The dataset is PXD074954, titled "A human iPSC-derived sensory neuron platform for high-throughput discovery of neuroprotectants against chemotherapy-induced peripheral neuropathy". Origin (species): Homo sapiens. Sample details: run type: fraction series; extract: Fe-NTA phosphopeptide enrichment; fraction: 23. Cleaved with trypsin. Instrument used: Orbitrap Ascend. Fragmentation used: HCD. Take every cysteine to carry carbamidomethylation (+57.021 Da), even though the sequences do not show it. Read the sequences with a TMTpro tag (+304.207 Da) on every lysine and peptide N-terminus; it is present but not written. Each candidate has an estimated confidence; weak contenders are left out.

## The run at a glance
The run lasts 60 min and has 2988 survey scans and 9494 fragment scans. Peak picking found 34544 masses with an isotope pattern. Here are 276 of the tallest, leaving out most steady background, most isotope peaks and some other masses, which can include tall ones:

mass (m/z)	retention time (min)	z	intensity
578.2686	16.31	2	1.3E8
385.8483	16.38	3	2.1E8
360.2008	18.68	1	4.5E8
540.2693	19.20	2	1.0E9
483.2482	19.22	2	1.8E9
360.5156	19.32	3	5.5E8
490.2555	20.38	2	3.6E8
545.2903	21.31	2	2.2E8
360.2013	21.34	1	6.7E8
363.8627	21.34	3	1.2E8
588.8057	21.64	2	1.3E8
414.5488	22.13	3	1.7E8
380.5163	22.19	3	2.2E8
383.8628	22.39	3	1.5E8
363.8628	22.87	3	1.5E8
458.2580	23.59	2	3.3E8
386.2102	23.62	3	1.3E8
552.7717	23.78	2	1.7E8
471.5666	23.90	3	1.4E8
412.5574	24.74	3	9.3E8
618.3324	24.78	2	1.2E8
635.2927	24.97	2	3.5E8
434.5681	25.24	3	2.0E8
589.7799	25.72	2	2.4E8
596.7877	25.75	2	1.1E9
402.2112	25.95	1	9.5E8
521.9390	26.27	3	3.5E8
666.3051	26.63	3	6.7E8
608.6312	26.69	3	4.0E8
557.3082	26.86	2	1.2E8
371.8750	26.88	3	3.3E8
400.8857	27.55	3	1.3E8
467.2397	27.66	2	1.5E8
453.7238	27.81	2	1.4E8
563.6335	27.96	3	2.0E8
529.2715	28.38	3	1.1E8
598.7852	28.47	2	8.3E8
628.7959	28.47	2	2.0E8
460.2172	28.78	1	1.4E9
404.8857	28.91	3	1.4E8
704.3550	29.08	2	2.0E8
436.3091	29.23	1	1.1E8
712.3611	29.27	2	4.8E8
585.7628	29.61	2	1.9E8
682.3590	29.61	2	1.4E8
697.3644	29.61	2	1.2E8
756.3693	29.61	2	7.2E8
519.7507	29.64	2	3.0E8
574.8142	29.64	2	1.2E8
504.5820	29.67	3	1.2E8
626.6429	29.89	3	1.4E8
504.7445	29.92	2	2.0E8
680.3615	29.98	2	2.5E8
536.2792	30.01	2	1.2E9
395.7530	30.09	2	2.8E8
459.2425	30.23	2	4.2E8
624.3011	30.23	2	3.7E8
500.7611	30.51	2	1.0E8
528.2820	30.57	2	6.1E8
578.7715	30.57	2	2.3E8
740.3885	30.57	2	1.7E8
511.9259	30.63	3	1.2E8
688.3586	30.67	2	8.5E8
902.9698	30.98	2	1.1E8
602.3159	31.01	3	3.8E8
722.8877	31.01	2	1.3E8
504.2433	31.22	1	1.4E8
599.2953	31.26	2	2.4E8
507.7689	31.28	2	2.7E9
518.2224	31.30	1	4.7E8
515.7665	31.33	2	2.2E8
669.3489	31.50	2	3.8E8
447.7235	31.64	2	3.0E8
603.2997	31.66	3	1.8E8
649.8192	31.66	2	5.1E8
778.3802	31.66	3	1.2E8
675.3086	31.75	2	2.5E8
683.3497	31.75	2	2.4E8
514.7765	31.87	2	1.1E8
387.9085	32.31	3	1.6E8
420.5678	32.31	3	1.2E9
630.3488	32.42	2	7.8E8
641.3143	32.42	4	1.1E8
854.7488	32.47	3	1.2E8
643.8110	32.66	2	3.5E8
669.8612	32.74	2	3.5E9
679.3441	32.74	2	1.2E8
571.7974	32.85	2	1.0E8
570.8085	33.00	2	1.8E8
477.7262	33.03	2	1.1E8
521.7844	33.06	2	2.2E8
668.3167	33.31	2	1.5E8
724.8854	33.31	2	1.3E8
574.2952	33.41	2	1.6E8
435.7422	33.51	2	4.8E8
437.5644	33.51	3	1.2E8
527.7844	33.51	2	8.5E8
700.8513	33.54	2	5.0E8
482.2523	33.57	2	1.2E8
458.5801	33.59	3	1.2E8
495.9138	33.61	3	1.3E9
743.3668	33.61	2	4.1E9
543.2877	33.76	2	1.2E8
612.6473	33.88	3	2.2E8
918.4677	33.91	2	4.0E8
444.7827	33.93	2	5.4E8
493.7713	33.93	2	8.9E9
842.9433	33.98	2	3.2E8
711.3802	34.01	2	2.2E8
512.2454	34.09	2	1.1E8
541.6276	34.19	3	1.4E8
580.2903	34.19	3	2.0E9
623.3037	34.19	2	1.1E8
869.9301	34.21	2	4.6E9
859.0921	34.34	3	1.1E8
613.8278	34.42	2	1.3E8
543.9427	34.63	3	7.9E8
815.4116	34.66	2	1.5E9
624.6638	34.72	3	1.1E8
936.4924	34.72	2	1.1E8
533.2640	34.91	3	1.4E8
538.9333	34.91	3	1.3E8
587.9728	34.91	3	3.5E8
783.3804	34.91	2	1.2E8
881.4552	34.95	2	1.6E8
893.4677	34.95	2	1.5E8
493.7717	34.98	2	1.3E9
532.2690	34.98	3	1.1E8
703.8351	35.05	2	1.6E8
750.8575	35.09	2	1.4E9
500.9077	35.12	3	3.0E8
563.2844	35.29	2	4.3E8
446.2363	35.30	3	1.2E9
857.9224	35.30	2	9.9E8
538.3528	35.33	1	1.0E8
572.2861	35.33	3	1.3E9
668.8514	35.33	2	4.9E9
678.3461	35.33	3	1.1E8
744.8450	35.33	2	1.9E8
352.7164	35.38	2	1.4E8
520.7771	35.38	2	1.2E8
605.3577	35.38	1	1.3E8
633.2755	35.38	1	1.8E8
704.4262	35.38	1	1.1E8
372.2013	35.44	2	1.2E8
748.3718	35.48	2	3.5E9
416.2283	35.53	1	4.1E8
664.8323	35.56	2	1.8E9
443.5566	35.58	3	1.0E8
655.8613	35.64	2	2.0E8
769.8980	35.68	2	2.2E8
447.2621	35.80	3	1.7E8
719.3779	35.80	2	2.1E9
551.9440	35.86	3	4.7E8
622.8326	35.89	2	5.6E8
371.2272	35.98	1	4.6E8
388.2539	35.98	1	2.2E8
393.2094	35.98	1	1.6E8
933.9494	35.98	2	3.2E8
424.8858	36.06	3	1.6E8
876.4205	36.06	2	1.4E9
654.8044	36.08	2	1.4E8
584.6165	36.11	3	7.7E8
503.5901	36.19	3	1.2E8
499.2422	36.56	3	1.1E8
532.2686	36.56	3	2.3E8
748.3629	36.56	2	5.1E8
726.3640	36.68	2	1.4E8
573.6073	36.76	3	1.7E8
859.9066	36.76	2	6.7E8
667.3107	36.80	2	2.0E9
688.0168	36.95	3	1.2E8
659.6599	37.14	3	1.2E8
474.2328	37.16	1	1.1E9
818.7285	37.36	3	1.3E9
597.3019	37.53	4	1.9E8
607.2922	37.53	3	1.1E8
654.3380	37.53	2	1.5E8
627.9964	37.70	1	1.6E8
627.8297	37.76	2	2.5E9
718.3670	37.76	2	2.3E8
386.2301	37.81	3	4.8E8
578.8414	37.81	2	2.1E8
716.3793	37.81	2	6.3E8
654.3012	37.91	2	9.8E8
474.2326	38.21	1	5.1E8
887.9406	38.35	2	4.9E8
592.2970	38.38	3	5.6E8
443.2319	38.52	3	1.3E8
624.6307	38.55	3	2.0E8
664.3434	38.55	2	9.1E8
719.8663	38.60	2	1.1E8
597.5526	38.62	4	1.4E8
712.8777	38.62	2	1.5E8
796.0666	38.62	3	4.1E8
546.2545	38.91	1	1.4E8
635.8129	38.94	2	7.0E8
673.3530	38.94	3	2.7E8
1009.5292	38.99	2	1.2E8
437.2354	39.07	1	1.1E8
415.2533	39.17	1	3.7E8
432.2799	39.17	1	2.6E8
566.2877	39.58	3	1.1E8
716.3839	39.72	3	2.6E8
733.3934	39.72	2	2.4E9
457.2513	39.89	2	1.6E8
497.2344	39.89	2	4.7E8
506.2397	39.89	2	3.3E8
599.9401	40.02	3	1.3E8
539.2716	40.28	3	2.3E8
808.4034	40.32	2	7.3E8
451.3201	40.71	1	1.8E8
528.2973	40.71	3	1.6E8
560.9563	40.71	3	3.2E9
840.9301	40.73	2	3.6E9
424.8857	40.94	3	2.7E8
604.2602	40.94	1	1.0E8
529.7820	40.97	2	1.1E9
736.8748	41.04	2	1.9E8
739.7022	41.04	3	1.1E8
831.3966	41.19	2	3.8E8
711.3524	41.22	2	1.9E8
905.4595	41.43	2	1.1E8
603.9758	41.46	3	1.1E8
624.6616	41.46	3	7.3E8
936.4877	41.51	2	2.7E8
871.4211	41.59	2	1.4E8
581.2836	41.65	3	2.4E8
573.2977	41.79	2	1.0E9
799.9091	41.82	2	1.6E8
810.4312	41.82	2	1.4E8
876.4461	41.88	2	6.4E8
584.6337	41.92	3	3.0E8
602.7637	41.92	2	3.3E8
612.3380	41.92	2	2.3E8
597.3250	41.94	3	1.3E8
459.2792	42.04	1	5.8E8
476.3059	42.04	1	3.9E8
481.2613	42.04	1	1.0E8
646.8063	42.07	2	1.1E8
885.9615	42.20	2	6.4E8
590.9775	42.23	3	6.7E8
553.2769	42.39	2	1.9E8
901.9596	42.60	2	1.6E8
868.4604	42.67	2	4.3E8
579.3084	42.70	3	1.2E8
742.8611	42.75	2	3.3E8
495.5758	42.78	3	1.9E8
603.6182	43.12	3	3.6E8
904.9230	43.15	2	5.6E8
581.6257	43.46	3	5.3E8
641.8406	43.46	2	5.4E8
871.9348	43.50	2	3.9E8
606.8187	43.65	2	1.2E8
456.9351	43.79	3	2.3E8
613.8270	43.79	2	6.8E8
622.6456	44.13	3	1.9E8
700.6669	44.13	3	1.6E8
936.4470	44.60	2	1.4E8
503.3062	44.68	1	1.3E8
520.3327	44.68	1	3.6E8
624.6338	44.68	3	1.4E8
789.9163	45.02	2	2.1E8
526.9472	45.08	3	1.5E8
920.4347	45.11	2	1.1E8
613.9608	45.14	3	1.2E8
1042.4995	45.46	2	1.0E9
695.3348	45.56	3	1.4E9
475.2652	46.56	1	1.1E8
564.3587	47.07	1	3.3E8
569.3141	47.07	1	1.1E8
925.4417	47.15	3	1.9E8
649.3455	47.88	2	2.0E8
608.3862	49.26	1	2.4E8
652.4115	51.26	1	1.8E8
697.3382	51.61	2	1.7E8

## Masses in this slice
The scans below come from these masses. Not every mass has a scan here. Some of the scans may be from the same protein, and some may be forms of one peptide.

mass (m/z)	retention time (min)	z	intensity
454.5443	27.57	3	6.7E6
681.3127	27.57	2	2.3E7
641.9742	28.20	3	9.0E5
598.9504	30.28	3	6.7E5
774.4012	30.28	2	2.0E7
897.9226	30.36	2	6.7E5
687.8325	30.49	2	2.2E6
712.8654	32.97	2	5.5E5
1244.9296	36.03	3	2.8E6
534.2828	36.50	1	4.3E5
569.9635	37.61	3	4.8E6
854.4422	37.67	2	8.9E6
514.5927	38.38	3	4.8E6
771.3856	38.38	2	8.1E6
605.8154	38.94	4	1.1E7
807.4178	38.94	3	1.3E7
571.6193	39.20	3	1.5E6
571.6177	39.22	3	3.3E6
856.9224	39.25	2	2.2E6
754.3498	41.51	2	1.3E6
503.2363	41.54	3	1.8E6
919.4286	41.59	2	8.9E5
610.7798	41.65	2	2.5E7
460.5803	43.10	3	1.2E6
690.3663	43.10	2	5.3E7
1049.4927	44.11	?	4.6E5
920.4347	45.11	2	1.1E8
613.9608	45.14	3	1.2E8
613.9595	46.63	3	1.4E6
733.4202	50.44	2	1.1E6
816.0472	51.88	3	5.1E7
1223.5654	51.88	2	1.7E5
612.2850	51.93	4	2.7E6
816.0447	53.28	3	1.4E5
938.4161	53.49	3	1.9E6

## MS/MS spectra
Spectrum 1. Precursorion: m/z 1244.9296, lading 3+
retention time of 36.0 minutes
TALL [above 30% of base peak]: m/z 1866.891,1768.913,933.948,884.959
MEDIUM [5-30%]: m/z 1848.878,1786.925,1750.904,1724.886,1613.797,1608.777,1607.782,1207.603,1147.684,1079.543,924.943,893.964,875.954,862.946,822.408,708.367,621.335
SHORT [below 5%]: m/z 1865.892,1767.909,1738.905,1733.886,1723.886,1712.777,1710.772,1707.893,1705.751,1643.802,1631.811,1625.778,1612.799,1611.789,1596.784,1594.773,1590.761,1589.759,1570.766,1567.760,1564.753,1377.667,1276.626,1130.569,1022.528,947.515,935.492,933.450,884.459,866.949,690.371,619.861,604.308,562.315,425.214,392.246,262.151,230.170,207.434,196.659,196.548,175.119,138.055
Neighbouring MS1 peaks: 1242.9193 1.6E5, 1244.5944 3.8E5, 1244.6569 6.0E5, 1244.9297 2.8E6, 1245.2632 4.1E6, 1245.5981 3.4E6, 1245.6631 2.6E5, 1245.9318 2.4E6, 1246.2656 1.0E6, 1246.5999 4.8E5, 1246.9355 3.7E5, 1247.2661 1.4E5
Peak annotations: none
Proposed sequence: unknown

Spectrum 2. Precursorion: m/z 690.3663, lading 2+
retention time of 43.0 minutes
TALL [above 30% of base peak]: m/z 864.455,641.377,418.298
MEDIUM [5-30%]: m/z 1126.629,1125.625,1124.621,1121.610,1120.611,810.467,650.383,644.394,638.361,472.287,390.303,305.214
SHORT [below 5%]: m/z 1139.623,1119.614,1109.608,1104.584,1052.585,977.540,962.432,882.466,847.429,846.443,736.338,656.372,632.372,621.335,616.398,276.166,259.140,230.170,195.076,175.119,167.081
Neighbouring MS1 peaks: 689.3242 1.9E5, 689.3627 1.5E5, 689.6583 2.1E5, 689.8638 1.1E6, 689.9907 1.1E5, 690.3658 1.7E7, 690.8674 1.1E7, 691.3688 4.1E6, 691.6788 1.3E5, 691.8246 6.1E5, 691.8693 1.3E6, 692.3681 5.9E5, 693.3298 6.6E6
Peak annotations: y1 at 175.119; y2-NH3 at 259.140; y2 at 276.166; tag ion at 305.214; a1 at 390.303; b1 at 418.298; y4 at 472.287; a3 at 616.398; y6-H3PO4 at 638.361; parent-H3PO4²⁺ at 641.377; b3 at 644.394; y6 at 736.338; b5-H3PO4 at 810.467; y8-H3PO4 at 864.455; y8 at 962.432
Proposed sequence: IPEPS(ph)PVTR (99%)
Protein: Kinesin-like protein KIF21A (KIF21A, Q7Z4S6)

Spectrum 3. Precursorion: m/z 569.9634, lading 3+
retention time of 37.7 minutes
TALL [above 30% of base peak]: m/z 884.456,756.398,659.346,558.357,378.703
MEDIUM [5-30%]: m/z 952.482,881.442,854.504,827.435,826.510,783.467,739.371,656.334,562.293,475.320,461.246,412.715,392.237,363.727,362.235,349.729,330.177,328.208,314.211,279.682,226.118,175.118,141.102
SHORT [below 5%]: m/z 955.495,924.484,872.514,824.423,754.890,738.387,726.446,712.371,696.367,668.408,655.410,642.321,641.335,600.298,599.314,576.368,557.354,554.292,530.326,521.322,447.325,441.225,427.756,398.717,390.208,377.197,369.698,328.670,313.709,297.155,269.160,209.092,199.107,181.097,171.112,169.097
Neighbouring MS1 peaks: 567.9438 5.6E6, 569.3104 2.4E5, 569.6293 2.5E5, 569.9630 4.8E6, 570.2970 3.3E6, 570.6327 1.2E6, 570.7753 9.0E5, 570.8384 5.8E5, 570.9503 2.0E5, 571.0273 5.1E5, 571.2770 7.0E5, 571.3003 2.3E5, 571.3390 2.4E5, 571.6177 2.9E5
Peak annotations: internal PA-CO at 141.102; internal PA at 169.097; internal PT-CO at 171.112; y1 at 175.118; internal PT-H2O at 181.097; internal PT at 199.107; internal PAG at 226.118; internal PAGA at 297.155; y7²⁺ at 330.177; b1 at 362.235; y8-H2O²⁺ at 369.698; y8²⁺ at 378.703; y4 at 390.208; a2 at 447.325; y5 at 461.246; b2 at 475.320; b3-H3PO4 at 558.357; y6 at 562.293; y7-H2O at 641.335; y7-NH3 at 642.321; b4-H3PO4 at 655.410; b3 at 656.334; y7 at 659.346; b5-H3PO4 at 726.446; y8-H2O at 738.387; y8-NH3 at 739.371; y8 at 756.398; b6-H3PO4 at 783.467; b5 at 824.423; y9 at 827.435; b7-H3PO4 at 854.504; b6 at 881.442; y10 at 884.456; a7 at 924.484; b7 at 952.482; y11 at 955.495
Proposed sequence: GLT(ph)PAGAPPTASGAR (99%)
Protein: Paraneoplastic antigen-like protein 8B (PNMA8B, Q9ULN7)

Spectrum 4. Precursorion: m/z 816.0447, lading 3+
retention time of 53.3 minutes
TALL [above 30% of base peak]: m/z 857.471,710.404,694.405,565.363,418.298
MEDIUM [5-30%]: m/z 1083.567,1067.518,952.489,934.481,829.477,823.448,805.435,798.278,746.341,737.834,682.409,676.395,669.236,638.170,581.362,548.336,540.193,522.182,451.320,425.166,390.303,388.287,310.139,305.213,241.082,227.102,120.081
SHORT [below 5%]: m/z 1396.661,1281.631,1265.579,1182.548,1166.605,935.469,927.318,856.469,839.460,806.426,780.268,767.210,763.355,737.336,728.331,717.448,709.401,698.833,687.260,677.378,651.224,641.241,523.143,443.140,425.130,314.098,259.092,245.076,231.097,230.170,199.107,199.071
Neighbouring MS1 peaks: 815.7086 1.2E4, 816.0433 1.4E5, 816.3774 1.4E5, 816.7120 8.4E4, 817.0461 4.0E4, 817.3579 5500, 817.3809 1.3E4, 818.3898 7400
Peak annotations: imm. F at 120.081; internal PE-CO at 199.107; internal PE at 227.102; internal EE-CO at 231.097; internal EE-H2O at 241.082; internal DE at 245.076; internal EE at 259.092; tag ion at 305.213; a1 at 390.303; b1 at 418.298; y1 at 451.320; internal PET(ph)D at 523.143; y2-NH3 at 548.336; y2 at 565.363; b2 at 581.362; internal PET(ph)DD at 638.170; y3-H2O at 676.395; y3-NH3 at 677.378; a3 at 682.409; y3 at 694.405; b3 at 710.404; y10-H3PO4²⁺ at 746.341; internal PET(ph)DDE at 767.210; y4-H2O at 805.435; y4-NH3 at 806.426; y4 at 823.448; a4 at 829.477; b4-H2O at 839.460; b4 at 857.471; y5-H2O at 934.481; y5-NH3 at 935.469; y5 at 952.489; y6 at 1067.518; b6 at 1083.567; b7-H3PO4 at 1166.605; y7 at 1182.548; y8-H3PO4 at 1265.579; b8-H3PO4 at 1281.631; b9-H3PO4 at 1396.661
Proposed sequence: IYEFPET(ph)DDEEENK (99%)
Protein: Septin-7 (SEPTIN7, Q16181)

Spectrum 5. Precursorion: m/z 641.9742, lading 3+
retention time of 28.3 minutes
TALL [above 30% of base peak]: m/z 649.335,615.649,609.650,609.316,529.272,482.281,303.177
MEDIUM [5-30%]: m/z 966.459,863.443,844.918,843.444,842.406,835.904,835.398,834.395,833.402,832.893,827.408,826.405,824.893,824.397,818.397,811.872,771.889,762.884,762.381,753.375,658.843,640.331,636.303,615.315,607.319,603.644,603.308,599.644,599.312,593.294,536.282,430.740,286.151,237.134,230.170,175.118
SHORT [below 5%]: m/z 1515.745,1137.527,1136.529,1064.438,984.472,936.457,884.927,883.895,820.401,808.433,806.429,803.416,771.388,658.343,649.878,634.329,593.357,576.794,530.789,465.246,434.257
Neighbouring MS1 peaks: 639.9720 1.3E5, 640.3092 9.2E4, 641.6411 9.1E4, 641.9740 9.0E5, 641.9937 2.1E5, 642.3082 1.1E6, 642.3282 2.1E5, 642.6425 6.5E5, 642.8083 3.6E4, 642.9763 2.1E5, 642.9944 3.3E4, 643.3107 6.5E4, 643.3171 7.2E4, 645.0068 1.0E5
Peak annotations: y1 at 175.118; y2-NH3 at 286.151; y2 at 303.177; b5²⁺ at 430.740; b1 at 465.246; y4 at 529.272; b2 at 536.282; b3 at 607.319; parent-H3PO4³⁺ at 609.316; parent-H3PO4³⁺ iso1 at 609.650; parent-NH3³⁺ at 636.303; b10-H3PO4²⁺ at 649.335; b12-H3PO4²⁺ at 762.381; b12-H3PO4²⁺ iso1 at 762.884; b13-H3PO4²⁺ at 826.405; b5-NH3 at 843.444; y9-H3PO4 at 966.459; y9 at 1064.438
Proposed sequence: CAAPRPPSSS(ph)PEQR (95%)
Protein: Serine/threonine-protein phosphatase 6 regulatory subunit 3 (PPP6R3, Q5H9R7)

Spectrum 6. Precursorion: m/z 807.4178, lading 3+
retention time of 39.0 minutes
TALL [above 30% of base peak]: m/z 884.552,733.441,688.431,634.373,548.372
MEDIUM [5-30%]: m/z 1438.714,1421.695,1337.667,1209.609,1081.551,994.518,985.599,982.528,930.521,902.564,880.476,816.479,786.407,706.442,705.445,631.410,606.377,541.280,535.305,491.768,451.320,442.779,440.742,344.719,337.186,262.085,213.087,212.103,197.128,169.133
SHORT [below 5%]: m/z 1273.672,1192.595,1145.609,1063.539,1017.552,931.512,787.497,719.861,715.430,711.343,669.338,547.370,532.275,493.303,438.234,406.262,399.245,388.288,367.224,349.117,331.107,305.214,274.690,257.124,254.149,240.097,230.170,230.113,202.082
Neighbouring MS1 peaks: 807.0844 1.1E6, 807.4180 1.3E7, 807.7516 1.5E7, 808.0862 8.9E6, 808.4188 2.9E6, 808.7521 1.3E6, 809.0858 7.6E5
Peak annotations: internal PV-CO at 169.133; internal PV at 197.128; internal NS at 202.082; internal QT-H2O at 212.103; internal QT at 230.113; internal PVG at 254.149; internal QQ at 257.124; internal M(ox)N at 262.085; y2²⁺ at 274.690; tag ion at 305.214; internal M(ox)NS-H2O at 331.107; y4-H3PO4²⁺ at 344.719; internal M(ox)NS at 349.117; b1 at 406.262; y6-H3PO4²⁺ at 442.779; y1 at 451.320; y6²⁺ at 491.768; y7-H3PO4²⁺ at 493.303; b2 at 535.305; y2 at 548.372; a3 at 606.377; y3-H3PO4 at 631.410; b3 at 634.373; y4-H3PO4 at 688.431; a4 at 705.445; b4-H2O at 715.430; b4 at 733.441; y4 at 786.407; y5-H3PO4 at 787.497; b5-CH4SO at 816.479; b5 at 880.476; y6-H3PO4 at 884.552; b6-CH4SO at 930.521; y6 at 982.528; y7-H3PO4 at 985.599; b6 at 994.518; b7-CH4SO at 1017.552; b7-H2O at 1063.539; b7 at 1081.551; b8-CH4SO at 1145.609; b8 at 1209.609; b9-CH4SO at 1273.672; b9 at 1337.667; b10-NH3 at 1421.695; b10 at 1438.714
Proposed sequence: TEVVM(ox)NSQQTPVGT(ph)PK (99%)
Protein: Paralemmin-1 (PALM, O75781)

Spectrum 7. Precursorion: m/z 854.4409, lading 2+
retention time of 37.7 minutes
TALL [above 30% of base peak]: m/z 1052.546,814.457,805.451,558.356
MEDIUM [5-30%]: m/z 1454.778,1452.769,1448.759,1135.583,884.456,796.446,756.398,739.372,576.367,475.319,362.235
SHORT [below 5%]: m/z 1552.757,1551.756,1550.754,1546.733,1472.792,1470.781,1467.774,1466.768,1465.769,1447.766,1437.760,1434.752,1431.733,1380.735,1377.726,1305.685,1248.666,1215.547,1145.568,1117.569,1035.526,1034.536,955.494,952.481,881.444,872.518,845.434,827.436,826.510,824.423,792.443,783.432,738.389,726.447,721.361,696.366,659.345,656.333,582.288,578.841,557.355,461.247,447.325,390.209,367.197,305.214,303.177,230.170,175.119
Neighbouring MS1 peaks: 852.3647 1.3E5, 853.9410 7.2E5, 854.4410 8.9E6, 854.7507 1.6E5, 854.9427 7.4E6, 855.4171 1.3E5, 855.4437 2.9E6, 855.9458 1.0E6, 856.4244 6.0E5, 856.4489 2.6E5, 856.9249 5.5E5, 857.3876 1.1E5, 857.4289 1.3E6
Same neutral mass as scan 3, at another charge and at about the same time. Recurring here: that scan's y1, y4, y5, y7, y8, y9, y10 and y11.
Peak annotations: y1 at 175.119; y3 at 303.177; tag ion at 305.214; b1 at 362.235; internal APPT at 367.197; y4 at 390.209; a2 at 447.325; y5 at 461.247; b2 at 475.319; b3-H3PO4 at 558.356; b3 at 656.333; y7 at 659.345; b5-H3PO4 at 726.447; y8-H2O at 738.389; y8-NH3 at 739.372; y8 at 756.398; parent-H3PO4²⁺ at 805.451; b5 at 824.423; y9 at 827.436; parent-H2O²⁺ at 845.434; b6 at 881.444; y10 at 884.456; b7 at 952.481; y11 at 955.494; y12-H2O at 1034.536; y12-NH3 at 1035.526; y12 at 1052.546; y13-H3PO4 at 1135.583; y13-H2O at 1215.547; y14-H3PO4 at 1248.666
Proposed sequence: GLT(ph)PAGAPPTASGAR (99%)
Protein: Paraneoplastic antigen-like protein 8B (PNMA8B, Q9ULN7)

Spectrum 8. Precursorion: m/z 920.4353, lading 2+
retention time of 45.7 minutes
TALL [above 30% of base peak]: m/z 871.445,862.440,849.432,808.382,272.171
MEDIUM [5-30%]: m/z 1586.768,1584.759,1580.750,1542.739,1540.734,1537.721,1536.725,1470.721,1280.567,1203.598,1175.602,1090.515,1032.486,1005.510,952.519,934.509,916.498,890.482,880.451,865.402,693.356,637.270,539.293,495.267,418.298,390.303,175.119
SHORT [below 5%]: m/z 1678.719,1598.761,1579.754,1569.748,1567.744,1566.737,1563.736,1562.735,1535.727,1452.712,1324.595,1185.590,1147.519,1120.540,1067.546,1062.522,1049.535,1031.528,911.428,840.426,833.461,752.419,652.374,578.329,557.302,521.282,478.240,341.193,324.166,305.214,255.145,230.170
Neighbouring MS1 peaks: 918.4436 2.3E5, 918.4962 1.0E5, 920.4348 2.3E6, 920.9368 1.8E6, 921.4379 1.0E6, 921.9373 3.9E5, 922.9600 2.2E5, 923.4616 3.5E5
Peak annotations: y1 at 175.119; y2-NH3 at 255.145; y2 at 272.171; tag ion at 305.214; y3-H3PO4 at 341.193; a1 at 390.303; b1 at 418.298; y5-H3PO4 at 539.293; b2 at 578.329; y5 at 637.270; y6-H3PO4 at 652.374; b3 at 693.356; b4 at 808.382; b5 at 865.402; parent-H3PO4²⁺ at 871.445; parent-H2O²⁺ at 911.428; y9-H3PO4 at 934.509; y9 at 1032.486; y10-H3PO4 at 1049.535; a7 at 1062.522; b7 at 1090.515; y10 at 1147.519; a8 at 1175.602; b8-H2O at 1185.590; b8 at 1203.598; y12-H3PO4 at 1324.595; b11-H3PO4 at 1470.721
Proposed sequence: LCDDGPQLPTS(ph)PR (98%)
Protein: Vinexin (SORBS3, O60504)

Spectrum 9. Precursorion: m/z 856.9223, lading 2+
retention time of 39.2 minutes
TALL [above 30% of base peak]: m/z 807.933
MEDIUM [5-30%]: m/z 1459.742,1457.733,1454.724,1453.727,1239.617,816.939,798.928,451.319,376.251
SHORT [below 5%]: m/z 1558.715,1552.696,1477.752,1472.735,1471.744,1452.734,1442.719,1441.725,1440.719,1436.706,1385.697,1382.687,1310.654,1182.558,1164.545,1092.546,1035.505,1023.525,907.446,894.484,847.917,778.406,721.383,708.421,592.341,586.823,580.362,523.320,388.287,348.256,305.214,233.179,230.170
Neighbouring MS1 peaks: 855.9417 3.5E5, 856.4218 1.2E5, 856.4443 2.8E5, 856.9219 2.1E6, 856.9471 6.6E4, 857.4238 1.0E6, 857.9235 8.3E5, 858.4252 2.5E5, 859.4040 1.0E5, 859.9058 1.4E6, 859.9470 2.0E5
Peak annotations: tag ion at 305.214; a1 at 348.256; b1 at 376.251; y1 at 451.319; b2 at 523.320; y2 at 580.362; b3-H3PO4 at 592.341; y3 at 708.421; b4-H3PO4 at 721.383; b5-H3PO4 at 778.406; parent-H3PO4²⁺ at 807.933; parent-H2O²⁺ at 847.917; y5 at 894.484; b6-H3PO4 at 907.446; y6 at 1023.525; b7-H3PO4 at 1035.505; y7-H3PO4 at 1092.546; b8-H3PO4 at 1164.545; y8-H3PO4 at 1239.617
Proposed sequence: AFS(ph)EGEQEK (99%)
Protein: Probable helicase senataxin (SETX, Q7Z333)

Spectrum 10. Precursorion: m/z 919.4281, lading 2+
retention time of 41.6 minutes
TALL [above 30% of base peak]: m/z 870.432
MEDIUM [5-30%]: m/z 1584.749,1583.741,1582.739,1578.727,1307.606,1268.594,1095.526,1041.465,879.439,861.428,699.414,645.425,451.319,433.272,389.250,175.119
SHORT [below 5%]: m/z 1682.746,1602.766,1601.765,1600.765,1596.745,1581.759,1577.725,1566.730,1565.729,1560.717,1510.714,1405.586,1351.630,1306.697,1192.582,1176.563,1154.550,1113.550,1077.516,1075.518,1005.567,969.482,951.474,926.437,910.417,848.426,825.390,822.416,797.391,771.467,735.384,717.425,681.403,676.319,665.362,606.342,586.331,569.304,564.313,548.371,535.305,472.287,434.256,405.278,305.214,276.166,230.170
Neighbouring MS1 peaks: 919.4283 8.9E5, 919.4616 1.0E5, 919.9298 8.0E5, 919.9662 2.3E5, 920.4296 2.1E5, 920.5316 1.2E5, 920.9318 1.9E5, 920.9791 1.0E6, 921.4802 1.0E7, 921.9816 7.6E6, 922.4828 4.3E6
Peak annotations: y1 at 175.119; y2 at 276.166; tag ion at 305.214; y3 at 389.250; a1 at 405.278; b1 at 433.272; y4-H3PO4 at 472.287; b2 at 564.313; y5-H3PO4 at 586.331; b3 at 665.362; y6-H3PO4 at 699.414; y6 at 797.391; b4 at 825.390; parent-H3PO4²⁺ at 870.432; parent-H2O²⁺ at 910.417; b5 at 926.437; b6 at 1041.465; y9-H3PO4 at 1075.518; b7 at 1154.550; y10-H3PO4 at 1176.563; b8 at 1268.594; y11-H3PO4 at 1307.606; b9-H3PO4 at 1351.630; y11 at 1405.586
Proposed sequence: QMTCTDINT(ph)LTR (99%)
Protein: Outer dense fiber protein 2 (ODF2, Q5BJF6)

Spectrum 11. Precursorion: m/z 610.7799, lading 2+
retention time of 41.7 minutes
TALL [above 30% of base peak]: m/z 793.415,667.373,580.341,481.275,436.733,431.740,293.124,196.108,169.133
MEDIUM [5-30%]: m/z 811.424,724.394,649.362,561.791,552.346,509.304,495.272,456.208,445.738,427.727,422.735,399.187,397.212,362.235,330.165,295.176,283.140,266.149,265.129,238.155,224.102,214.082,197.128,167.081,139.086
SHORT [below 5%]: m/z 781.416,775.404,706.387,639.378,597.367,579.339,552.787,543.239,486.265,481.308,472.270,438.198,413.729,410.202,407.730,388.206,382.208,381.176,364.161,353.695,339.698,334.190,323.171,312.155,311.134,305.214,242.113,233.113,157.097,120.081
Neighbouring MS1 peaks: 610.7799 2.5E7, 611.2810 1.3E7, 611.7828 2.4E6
Peak annotations: imm. F at 120.081; internal PV-CO at 169.133; internal PV at 197.128; y2 at 233.113; tag ion at 305.214; y3-H2O at 312.155; y3 at 330.165; b1 at 362.235; y4-H3PO4 at 399.187; y5-H3PO4 at 456.208; a2 at 481.308; b2 at 509.304; y6-H3PO4 at 543.239; a3 at 552.346; parent-H3PO4²⁺ at 561.791; b3 at 580.341; a4 at 639.378; b4-H2O at 649.362; b4 at 667.373; b5-H2O at 706.387; b5 at 724.394; b6-H3PO4 at 793.415
Proposed sequence: GFASGS(ph)PVD (99%)
Protein: Protein mono-ADP-ribosyltransferase PARP9 (PARP9, Q8IXQ6)

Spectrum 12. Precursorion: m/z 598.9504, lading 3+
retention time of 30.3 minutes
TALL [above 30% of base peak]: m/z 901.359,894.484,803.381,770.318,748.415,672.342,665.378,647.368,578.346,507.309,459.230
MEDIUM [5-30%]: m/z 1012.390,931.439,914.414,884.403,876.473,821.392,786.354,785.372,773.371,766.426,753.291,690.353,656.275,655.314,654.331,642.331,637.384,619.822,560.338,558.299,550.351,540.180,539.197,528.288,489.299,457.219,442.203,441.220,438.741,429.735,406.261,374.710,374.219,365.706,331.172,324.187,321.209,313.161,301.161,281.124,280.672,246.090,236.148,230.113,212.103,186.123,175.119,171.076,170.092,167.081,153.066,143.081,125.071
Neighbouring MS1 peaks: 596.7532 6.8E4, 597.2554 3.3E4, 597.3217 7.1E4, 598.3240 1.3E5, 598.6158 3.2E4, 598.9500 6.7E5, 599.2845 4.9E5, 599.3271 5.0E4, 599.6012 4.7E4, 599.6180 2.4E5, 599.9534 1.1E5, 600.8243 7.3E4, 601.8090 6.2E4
Peak annotations: y1 at 175.119; internal TQ-H2O at 212.103; internal TQ at 230.113; internal MN at 246.090; y3-H3PO4 at 331.172; b1 at 406.261; y4-H3PO4 at 459.230; b2-H2O at 489.299; b2 at 507.309; y4-H2O at 539.197; y4-NH3 at 540.180; a3 at 550.351; y5-H3PO4 at 558.299; b3-H2O at 560.338; b3 at 578.346; a4 at 637.384; b4-H2O at 647.368; y5 at 656.275; b4 at 665.378; y6-H3PO4 at 672.342; b5-H2O at 748.415; y6-NH3 at 753.291; b5 at 766.426; y6 at 770.318; y7-H3PO4 at 803.381; b6-H2O at 876.473; b6 at 894.484; y7 at 901.359; y8-H3PO4 at 931.439; y8-NH3 at 1012.390
Proposed sequence: TTASTQMNVQSS(ph)R (90%) or TTASTQMNVQS(ph)SR (10%)
The fragments leave the site open.
Protein: Kinesin-like protein KIF21A (KIF21A, Q7Z4S6) (or a close relative)

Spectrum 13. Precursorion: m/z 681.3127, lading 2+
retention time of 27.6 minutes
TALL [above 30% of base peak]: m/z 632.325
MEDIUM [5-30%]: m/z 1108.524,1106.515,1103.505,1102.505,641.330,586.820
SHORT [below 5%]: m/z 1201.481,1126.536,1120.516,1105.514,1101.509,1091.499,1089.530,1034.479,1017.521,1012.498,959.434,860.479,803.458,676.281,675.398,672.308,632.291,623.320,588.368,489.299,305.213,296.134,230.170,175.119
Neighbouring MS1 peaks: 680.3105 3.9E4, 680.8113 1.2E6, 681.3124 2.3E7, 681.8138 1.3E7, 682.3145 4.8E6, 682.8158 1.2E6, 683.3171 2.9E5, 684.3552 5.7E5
Peak annotations: y1 at 175.119; tag ion at 305.213; b2 at 489.299; b3 at 588.368; parent-H3PO4²⁺ at 632.325; parent-H2O²⁺ at 672.308; b4 at 675.398; y6-H3PO4 at 676.281; b5 at 803.458; b6 at 860.479; b8-H3PO4 at 1089.530
Proposed sequence: PSVSQGCS(ph)R (85%)
Protein: CLIP-associating protein 2 (CLASP2, O75122)

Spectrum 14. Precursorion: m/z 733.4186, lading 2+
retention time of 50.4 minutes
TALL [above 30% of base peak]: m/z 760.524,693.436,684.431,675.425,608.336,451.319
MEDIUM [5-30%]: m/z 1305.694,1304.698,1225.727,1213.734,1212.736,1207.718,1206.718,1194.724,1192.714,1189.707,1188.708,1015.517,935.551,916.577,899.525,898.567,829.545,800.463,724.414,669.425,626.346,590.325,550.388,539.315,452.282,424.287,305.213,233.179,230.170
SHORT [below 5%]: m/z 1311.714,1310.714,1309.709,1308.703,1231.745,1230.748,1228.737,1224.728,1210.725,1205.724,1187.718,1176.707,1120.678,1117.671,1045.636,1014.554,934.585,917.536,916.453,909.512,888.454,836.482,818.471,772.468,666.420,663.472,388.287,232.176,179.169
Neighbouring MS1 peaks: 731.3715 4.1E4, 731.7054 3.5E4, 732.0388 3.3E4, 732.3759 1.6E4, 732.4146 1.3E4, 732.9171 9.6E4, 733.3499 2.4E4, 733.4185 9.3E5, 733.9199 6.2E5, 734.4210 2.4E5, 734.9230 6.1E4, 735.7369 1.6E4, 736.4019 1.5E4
Peak annotations: tag ion at 305.213; a1 at 424.287; y1 at 451.319; b1 at 452.282; b2 at 539.315; y2 at 550.388; b3-H3PO4 at 608.336; y3 at 663.472; parent-H3PO4²⁺ at 684.431; parent-H2O²⁺ at 724.414; y4 at 760.524; b5-H3PO4 at 818.471; y5-H3PO4 at 829.545; a5 at 888.454; y5-H2O at 909.512; b5 at 916.453; y6-H3PO4 at 916.577; b6-H3PO4 at 917.536; y6 at 1014.554; b6 at 1015.517
Proposed sequence: FSS(ph)PIVK (99%)
Protein: Nuclear pore complex protein Nup153 (NUP153, P49790)

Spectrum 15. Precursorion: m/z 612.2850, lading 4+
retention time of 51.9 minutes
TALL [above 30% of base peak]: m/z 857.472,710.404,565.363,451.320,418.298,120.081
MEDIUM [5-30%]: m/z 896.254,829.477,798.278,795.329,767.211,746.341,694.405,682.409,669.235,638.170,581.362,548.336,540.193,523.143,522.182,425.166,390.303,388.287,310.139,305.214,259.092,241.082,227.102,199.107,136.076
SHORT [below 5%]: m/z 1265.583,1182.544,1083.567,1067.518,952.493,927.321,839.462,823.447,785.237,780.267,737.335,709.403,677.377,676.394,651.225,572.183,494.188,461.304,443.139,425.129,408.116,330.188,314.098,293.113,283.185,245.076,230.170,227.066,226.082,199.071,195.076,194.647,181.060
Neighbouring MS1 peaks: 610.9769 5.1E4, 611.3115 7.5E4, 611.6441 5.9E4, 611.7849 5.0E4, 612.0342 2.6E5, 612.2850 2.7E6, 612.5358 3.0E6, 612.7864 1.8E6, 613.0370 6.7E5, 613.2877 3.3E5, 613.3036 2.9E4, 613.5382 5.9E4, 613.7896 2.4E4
The same neutral mass as scan 4, in a different charge state. The peaks in common include that scan's b6, y1, y2, y3, y4, y5, y6 and y7.
Peak annotations: imm. F at 120.081; imm. Y at 136.076; internal PE-CO at 199.107; internal DE-H2O at 227.066; internal PE at 227.102; internal EE-H2O at 241.082; internal DE at 245.076; internal EE at 259.092; y2²⁺ at 283.185; internal YE at 293.113; tag ion at 305.214; a1 at 390.303; internal PET(ph) at 408.116; b1 at 418.298; y1 at 451.320; internal PET(ph)D at 523.143; y2-NH3 at 548.336; y2 at 565.363; b2 at 581.362; internal PET(ph)DD at 638.170; y3-H2O at 676.394; y3-NH3 at 677.377; a3 at 682.409; y3 at 694.405; b3 at 710.404; y10-H3PO4²⁺ at 746.341; internal PET(ph)DDE at 767.211; y10²⁺ at 795.329; y4 at 823.447; a4 at 829.477; b4-H2O at 839.462; b4 at 857.472; y5 at 952.493; y6 at 1067.518; b6 at 1083.567; y7 at 1182.544; y8-H3PO4 at 1265.583
Proposed sequence: IYEFPET(ph)DDEEENK (99%)
Protein: Septin-7 (SEPTIN7, Q16181)

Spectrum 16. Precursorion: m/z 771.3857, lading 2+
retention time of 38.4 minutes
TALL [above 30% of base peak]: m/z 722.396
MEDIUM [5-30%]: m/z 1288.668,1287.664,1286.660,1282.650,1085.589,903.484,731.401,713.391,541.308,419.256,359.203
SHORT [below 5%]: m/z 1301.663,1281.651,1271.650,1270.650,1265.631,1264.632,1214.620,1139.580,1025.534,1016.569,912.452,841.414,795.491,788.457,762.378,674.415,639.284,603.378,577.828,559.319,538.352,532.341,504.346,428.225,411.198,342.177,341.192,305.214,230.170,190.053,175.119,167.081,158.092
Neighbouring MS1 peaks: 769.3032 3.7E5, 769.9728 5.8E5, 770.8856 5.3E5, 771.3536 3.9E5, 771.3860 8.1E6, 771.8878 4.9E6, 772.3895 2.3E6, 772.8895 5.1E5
Peak annotations: y1-NH3 at 158.092; y1 at 175.119; tag ion at 305.214; y3-H2O at 341.192; y3-NH3 at 342.177; y3 at 359.203; b1 at 419.256; y4-H3PO4 at 428.225; a2 at 504.346; b2 at 532.341; y5-H3PO4 at 541.308; b3 at 603.378; y5 at 639.284; b4 at 674.415; parent-H3PO4²⁺ at 722.396; parent-H2O²⁺ at 762.378; b5 at 788.457; y8-H3PO4 at 841.414; b6 at 903.484; y9-H3PO4 at 912.452; b7 at 1016.569; y10-H3PO4 at 1025.534; b8-H3PO4 at 1085.589
Proposed sequence: NLAANDLS(ph)PSR (99%)
Protein: 5-cytosine rRNA methyltransferase NSUN4 (NSUN4, Q96CB9)

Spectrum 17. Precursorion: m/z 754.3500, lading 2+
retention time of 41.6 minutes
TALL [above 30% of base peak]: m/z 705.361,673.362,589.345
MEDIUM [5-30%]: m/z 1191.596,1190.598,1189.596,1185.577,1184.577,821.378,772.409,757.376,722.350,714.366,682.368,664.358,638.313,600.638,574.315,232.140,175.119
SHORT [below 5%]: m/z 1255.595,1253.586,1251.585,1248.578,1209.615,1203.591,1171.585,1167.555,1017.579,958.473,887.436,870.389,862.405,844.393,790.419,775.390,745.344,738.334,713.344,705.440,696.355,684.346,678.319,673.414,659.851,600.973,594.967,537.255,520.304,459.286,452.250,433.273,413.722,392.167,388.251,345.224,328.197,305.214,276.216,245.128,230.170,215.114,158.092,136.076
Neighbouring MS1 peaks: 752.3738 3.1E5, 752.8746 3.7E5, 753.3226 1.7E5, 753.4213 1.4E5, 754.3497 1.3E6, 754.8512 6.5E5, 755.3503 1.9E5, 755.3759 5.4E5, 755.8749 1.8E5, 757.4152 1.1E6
Peak annotations: y1-NH3 at 158.092; y1 at 175.119; y2-NH3 at 215.114; y2 at 232.140; tag ion at 305.214; y3-NH3 at 328.197; y3 at 345.224; b1 at 452.250; b2-CH4SO at 459.286; b3-CH4SO at 574.315; y5 at 589.345; b3 at 638.313; parent-H3PO4²⁺ at 705.361; parent-CH4SO²⁺ at 722.350; y6-H2O at 738.334; parent-H2O²⁺ at 745.344; y8-H3PO4 at 772.409; b6-H3PO4 at 821.378; y8 at 870.389; y9-H3PO4 at 887.436; y10-H3PO4 at 958.473
Proposed sequence: M(ox)ADGGS(ph)PFLGR (99%)
Protein: Vinexin (SORBS3, O60504)

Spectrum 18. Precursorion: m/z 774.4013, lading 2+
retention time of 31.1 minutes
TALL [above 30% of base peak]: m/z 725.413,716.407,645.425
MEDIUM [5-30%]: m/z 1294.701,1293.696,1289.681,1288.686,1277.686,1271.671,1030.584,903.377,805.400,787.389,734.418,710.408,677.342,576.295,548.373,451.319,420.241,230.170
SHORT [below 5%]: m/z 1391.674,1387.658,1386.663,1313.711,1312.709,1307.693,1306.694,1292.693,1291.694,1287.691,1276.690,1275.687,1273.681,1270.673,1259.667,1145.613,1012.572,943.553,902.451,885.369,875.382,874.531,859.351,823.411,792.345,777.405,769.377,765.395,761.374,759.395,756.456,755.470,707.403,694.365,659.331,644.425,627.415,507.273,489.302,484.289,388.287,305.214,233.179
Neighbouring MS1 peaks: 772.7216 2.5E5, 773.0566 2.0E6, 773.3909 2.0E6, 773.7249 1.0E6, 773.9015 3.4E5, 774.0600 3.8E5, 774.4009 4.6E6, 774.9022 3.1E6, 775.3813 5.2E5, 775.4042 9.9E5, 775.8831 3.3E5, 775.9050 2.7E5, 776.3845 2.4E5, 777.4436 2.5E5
Peak annotations: tag ion at 305.214; b1 at 420.241; y1 at 451.319; b2 at 507.273; y2 at 548.373; b3-H3PO4 at 576.295; y3-H2O at 627.415; y3 at 645.425; b4-H3PO4 at 677.342; parent-H3PO4²⁺ at 725.413; y4-H2O at 755.470; y4-NH3 at 756.456; parent-H2O²⁺ at 765.395; b5-H3PO4 at 805.400; y5 at 874.531; a5 at 875.382; b5-H2O at 885.369; b6-H3PO4 at 902.451; b5 at 903.377; y6-H3PO4 at 943.553; y7-H3PO4 at 1030.584
Proposed sequence: DSS(ph)TQPPK (98%)
Protein: Zinc finger CCCH domain-containing protein 18 (ZC3H18, Q86VM9)

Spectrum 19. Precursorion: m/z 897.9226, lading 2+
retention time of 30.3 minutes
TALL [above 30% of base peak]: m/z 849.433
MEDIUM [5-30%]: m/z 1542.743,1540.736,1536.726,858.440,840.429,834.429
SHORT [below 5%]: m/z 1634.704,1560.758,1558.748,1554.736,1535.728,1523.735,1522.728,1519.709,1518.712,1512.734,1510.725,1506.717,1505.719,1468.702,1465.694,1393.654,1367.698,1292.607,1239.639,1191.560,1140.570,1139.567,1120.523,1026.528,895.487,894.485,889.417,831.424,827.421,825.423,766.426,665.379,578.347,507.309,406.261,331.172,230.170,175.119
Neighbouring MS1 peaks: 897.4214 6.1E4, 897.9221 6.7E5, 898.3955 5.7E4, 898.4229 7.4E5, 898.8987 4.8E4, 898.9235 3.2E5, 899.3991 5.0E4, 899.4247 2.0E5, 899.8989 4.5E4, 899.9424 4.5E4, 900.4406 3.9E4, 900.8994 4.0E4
The same neutral mass as scan 12, at another charge and at about the same time. A modification may sit on another residue here, which would move the fragments between the two sites. The peaks in common include that scan's b1, b2, b3, b4, b5, b6 and y1.
Peak annotations: y1 at 175.119; y3-H3PO4 at 331.172; b1 at 406.261; b2 at 507.309; b3 at 578.347; b4 at 665.379; b5 at 766.426; parent-NH3²⁺ at 889.417; b6 at 894.485; b6 iso1 at 895.487; b8 at 1139.567
Proposed sequence: TTASTQMNVQS(ph)SR (55%) or TTASTQMNVQSS(ph)R (35%)
The fragments leave the site open.
Protein: Kinesin-like protein KIF21A (KIF21A, Q7Z4S6) (or a close relative)

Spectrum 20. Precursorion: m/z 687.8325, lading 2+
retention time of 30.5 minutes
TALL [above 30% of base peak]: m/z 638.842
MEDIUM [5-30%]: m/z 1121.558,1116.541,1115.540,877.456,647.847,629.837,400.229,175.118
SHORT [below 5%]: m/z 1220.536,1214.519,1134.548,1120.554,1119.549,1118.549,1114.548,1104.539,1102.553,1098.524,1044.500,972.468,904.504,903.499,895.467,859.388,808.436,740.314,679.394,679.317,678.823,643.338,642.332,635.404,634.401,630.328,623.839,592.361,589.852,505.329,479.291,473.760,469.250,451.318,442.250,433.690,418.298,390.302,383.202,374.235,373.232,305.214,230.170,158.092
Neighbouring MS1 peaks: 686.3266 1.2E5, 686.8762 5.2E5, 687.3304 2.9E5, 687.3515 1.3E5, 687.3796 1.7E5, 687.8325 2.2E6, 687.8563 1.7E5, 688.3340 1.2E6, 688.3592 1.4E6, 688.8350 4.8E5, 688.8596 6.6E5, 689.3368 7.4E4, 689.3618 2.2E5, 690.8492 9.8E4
Peak annotations: y1-NH3 at 158.092; y1 at 175.118; tag ion at 305.214; y3-NH3 at 383.202; a1 at 390.302; y3 at 400.229; b1 at 418.298; y4-H3PO4 at 469.250; b2 at 505.329; b3 at 592.361; parent-H3PO4²⁺ at 638.842; parent-H2O²⁺ at 678.823; parent-NH3²⁺ at 679.317; b4 at 679.394; b5 at 808.436; y8-H3PO4 at 859.388; b6-H3PO4 at 877.456
Proposed sequence: LSSSES(ph)PQR (99%)
Protein: Testis-specific Y-encoded-like protein 2 (TSPYL2, Q9H2G4)

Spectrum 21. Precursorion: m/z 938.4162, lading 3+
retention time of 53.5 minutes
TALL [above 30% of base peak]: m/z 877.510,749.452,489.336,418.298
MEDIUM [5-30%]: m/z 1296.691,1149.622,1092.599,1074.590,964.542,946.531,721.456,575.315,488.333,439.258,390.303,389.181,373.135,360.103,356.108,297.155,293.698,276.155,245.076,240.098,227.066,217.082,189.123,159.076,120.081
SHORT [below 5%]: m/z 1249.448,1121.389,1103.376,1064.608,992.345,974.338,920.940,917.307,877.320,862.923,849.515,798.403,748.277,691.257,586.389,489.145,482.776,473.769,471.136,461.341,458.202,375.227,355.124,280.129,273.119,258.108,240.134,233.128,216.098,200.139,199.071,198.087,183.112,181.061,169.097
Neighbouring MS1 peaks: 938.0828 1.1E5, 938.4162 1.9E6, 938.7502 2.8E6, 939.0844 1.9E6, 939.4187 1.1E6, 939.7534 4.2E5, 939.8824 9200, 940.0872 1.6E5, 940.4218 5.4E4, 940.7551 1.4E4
Peak annotations: imm. F at 120.081; internal SA at 159.076; internal AP at 169.097; y2 at 189.123; internal QS-H2O at 198.087; internal QS at 216.098; internal ED-CO at 217.082; internal ED-H2O at 227.066; internal EQ-H2O at 240.098; internal ED at 245.076; internal EQ at 258.108; internal SQG at 273.119; y3 at 276.155; internal DEQ-H2O at 355.124; internal DED at 360.103; internal DEQ at 373.135; y4 at 375.227; internal PYQ at 389.181; a1 at 390.303; b1 at 418.298; a2 at 461.341; internal EDED at 489.145; b2 at 489.336; b3 at 586.389; a4 at 721.456; b4 at 749.452; a5 at 849.515; b5 at 877.510; b6-H2O at 946.531; b6 at 964.542; a7 at 1064.608; b7-H2O at 1074.590; b7 at 1092.599; b8 at 1149.622; b9 at 1296.691
Proposed sequence: LAPYQSQGFS(ph)TEEDEDEQVSAV (55%) or LAPYQSQGFST(ph)EEDEDEQVSAV (45%)
The fragments leave the site open.
Protein: Rap guanine nucleotide exchange factor 2 (RAPGEF2, Q9Y4G8)

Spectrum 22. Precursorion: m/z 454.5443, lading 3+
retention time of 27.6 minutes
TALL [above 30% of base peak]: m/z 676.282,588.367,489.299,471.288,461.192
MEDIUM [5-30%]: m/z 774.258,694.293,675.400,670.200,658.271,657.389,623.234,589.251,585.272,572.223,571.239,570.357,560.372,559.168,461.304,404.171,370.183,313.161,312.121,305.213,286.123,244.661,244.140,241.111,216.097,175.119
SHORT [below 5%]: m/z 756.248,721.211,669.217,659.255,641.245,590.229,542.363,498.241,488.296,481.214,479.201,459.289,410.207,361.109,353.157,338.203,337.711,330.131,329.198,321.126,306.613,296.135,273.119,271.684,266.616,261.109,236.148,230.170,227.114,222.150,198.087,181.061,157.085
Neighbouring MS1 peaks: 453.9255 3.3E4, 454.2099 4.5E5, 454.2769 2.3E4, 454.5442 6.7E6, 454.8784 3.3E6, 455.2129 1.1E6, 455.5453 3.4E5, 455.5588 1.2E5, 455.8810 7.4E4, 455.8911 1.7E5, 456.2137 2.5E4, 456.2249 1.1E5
Same neutral mass as scan 13, in a different charge state and at about the same time. Recurring here: that scan's b2, b3, b4 and y1.
Peak annotations: y1 at 175.119; internal SQ-H2O at 198.087; internal SQ at 216.097; y2-H3PO4 at 244.140; internal SQG at 273.119; tag ion at 305.213; y3-H3PO4 at 404.171; y4-H3PO4 at 461.192; a2 at 461.304; b2-H2O at 471.288; b2 at 489.299; y4 at 559.168; a3 at 560.372; b3-H2O at 570.357; b3 at 588.367; y5-H3PO4 at 589.251; b4-H2O at 657.389; y5-H2O at 669.217; y5-NH3 at 670.200; b4 at 675.400; y6-H3PO4 at 676.282; y6-H2O at 756.248; y6 at 774.258
Proposed sequence: PSVSQGCS(ph)R (99%)
Protein: CLIP-associating protein 2 (CLASP2, O75122)

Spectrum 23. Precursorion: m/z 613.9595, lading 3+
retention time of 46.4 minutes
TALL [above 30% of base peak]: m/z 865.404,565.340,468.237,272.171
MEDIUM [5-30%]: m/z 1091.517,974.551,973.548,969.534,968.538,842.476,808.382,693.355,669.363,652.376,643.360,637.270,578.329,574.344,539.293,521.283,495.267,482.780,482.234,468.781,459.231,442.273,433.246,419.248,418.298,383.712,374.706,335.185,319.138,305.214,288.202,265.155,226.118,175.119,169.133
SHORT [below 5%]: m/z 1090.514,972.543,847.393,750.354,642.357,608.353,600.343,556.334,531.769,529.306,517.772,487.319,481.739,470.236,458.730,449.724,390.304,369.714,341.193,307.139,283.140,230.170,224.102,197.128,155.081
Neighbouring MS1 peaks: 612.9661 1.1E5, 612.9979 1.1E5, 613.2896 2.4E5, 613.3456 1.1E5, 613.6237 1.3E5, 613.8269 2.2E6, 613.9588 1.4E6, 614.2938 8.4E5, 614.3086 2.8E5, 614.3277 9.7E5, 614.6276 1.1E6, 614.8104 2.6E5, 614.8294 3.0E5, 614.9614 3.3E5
The same neutral mass as scan 8, at another charge. The peaks in common include that scan's b2, b3, b4, b5, b7, y1, y2 and y5.
Peak annotations: y1 at 175.119; y2 at 272.171; internal GPQ at 283.140; tag ion at 305.214; y5²⁺ at 319.138; y3-H3PO4 at 341.193; a1 at 390.304; b1 at 418.298; y5-H3PO4 at 539.293; b2 at 578.329; y5 at 637.270; y6-H3PO4 at 652.376; b3 at 693.355; y6 at 750.354; b4 at 808.382; b5-H2O at 847.393; b5 at 865.404; b7 at 1090.514
Proposed sequence: LCDDGPQLPTS(ph)PR (95%)
Protein: Vinexin (SORBS3, O60504)

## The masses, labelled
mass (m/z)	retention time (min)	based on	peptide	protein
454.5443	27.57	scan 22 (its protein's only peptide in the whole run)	PSVSQGCS(ph)R	CLASP2 (rests on one peptide)
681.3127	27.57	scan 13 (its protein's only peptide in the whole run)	PSVSQGCS(ph)R	CLASP2 (rests on one peptide)
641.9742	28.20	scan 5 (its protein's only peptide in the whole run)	CAAPRPPSSS(ph)PEQR	PPP6R3 (rests on one peptide)
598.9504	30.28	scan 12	TTASTQMNVQSS(ph)R (site uncertain)	KIF21A (or a close relative)
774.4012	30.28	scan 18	DSS(ph)TQPPK	ZC3H18
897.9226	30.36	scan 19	TTASTQMNVQS(ph)SR (site uncertain)	KIF21A (or a close relative)
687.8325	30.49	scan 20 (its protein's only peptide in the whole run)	LSSSES(ph)PQR	TSPYL2 (rests on one peptide)
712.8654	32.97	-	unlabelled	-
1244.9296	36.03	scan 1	unlabelled	-
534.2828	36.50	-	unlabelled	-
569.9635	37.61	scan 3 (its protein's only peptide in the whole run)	GLT(ph)PAGAPPTASGAR	PNMA8B (rests on one peptide)
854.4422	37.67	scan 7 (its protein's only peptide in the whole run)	GLT(ph)PAGAPPTASGAR	PNMA8B (rests on one peptide)
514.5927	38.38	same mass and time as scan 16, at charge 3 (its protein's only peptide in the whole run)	NLAANDLS(ph)PSR	NSUN4 (rests on one peptide)
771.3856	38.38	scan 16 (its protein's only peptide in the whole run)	NLAANDLS(ph)PSR	NSUN4 (rests on one peptide)
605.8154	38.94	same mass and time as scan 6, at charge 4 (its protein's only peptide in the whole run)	TEVVM(ox)NSQQTPVGT(ph)PK	PALM (rests on one peptide)
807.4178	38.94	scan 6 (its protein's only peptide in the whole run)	TEVVM(ox)NSQQTPVGT(ph)PK	PALM (rests on one peptide)
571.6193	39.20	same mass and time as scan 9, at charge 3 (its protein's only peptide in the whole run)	AFS(ph)EGEQEK	SETX (rests on one peptide)
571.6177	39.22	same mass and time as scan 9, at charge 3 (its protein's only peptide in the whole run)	AFS(ph)EGEQEK	SETX (rests on one peptide)
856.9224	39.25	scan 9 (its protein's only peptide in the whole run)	AFS(ph)EGEQEK	SETX (rests on one peptide)
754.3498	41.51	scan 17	M(ox)ADGGS(ph)PFLGR	SORBS3
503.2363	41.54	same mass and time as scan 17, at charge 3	M(ox)ADGGS(ph)PFLGR	SORBS3
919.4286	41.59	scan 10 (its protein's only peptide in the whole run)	QMTCTDINT(ph)LTR	ODF2 (rests on one peptide)
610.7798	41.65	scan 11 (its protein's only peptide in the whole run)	GFASGS(ph)PVD	PARP9 (rests on one peptide)
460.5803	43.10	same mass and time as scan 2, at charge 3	IPEPS(ph)PVTR	KIF21A
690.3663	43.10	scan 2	IPEPS(ph)PVTR	KIF21A
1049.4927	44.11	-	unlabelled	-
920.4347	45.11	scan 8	LCDDGPQLPTS(ph)PR	SORBS3
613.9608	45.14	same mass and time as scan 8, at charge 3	LCDDGPQLPTS(ph)PR	SORBS3
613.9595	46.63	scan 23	LCDDGPQLPTS(ph)PR	SORBS3
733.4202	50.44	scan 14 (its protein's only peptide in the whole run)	FSS(ph)PIVK	NUP153 (rests on one peptide)
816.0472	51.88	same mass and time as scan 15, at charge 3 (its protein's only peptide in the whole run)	IYEFPET(ph)DDEEENK	SEPTIN7 (rests on one peptide)
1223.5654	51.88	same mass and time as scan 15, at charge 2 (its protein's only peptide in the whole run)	IYEFPET(ph)DDEEENK	SEPTIN7 (rests on one peptide)
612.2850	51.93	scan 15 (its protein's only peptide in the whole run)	IYEFPET(ph)DDEEENK	SEPTIN7 (rests on one peptide)
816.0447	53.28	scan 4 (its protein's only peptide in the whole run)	IYEFPET(ph)DDEEENK	SEPTIN7 (rests on one peptide)
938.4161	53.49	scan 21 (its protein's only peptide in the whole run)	LAPYQSQGFS(ph)TEEDEDEQVSAV (site uncertain)	RAPGEF2 (rests on one peptide)

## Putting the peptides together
- Scans 2, 12 and 19: 2 peptides of Kinesin-like protein KIF21A (KIF21A, Q7Z4S6). These scans cover residues 213-225 and 1235-1243 of its 1674 residues. 1 of the peptides could also come from a close relative.
- Scans 8, 17 and 23: 2 peptides of Vinexin (SORBS3, O60504). These scans cover residues 343-353 and 520-532 of its 671 residues.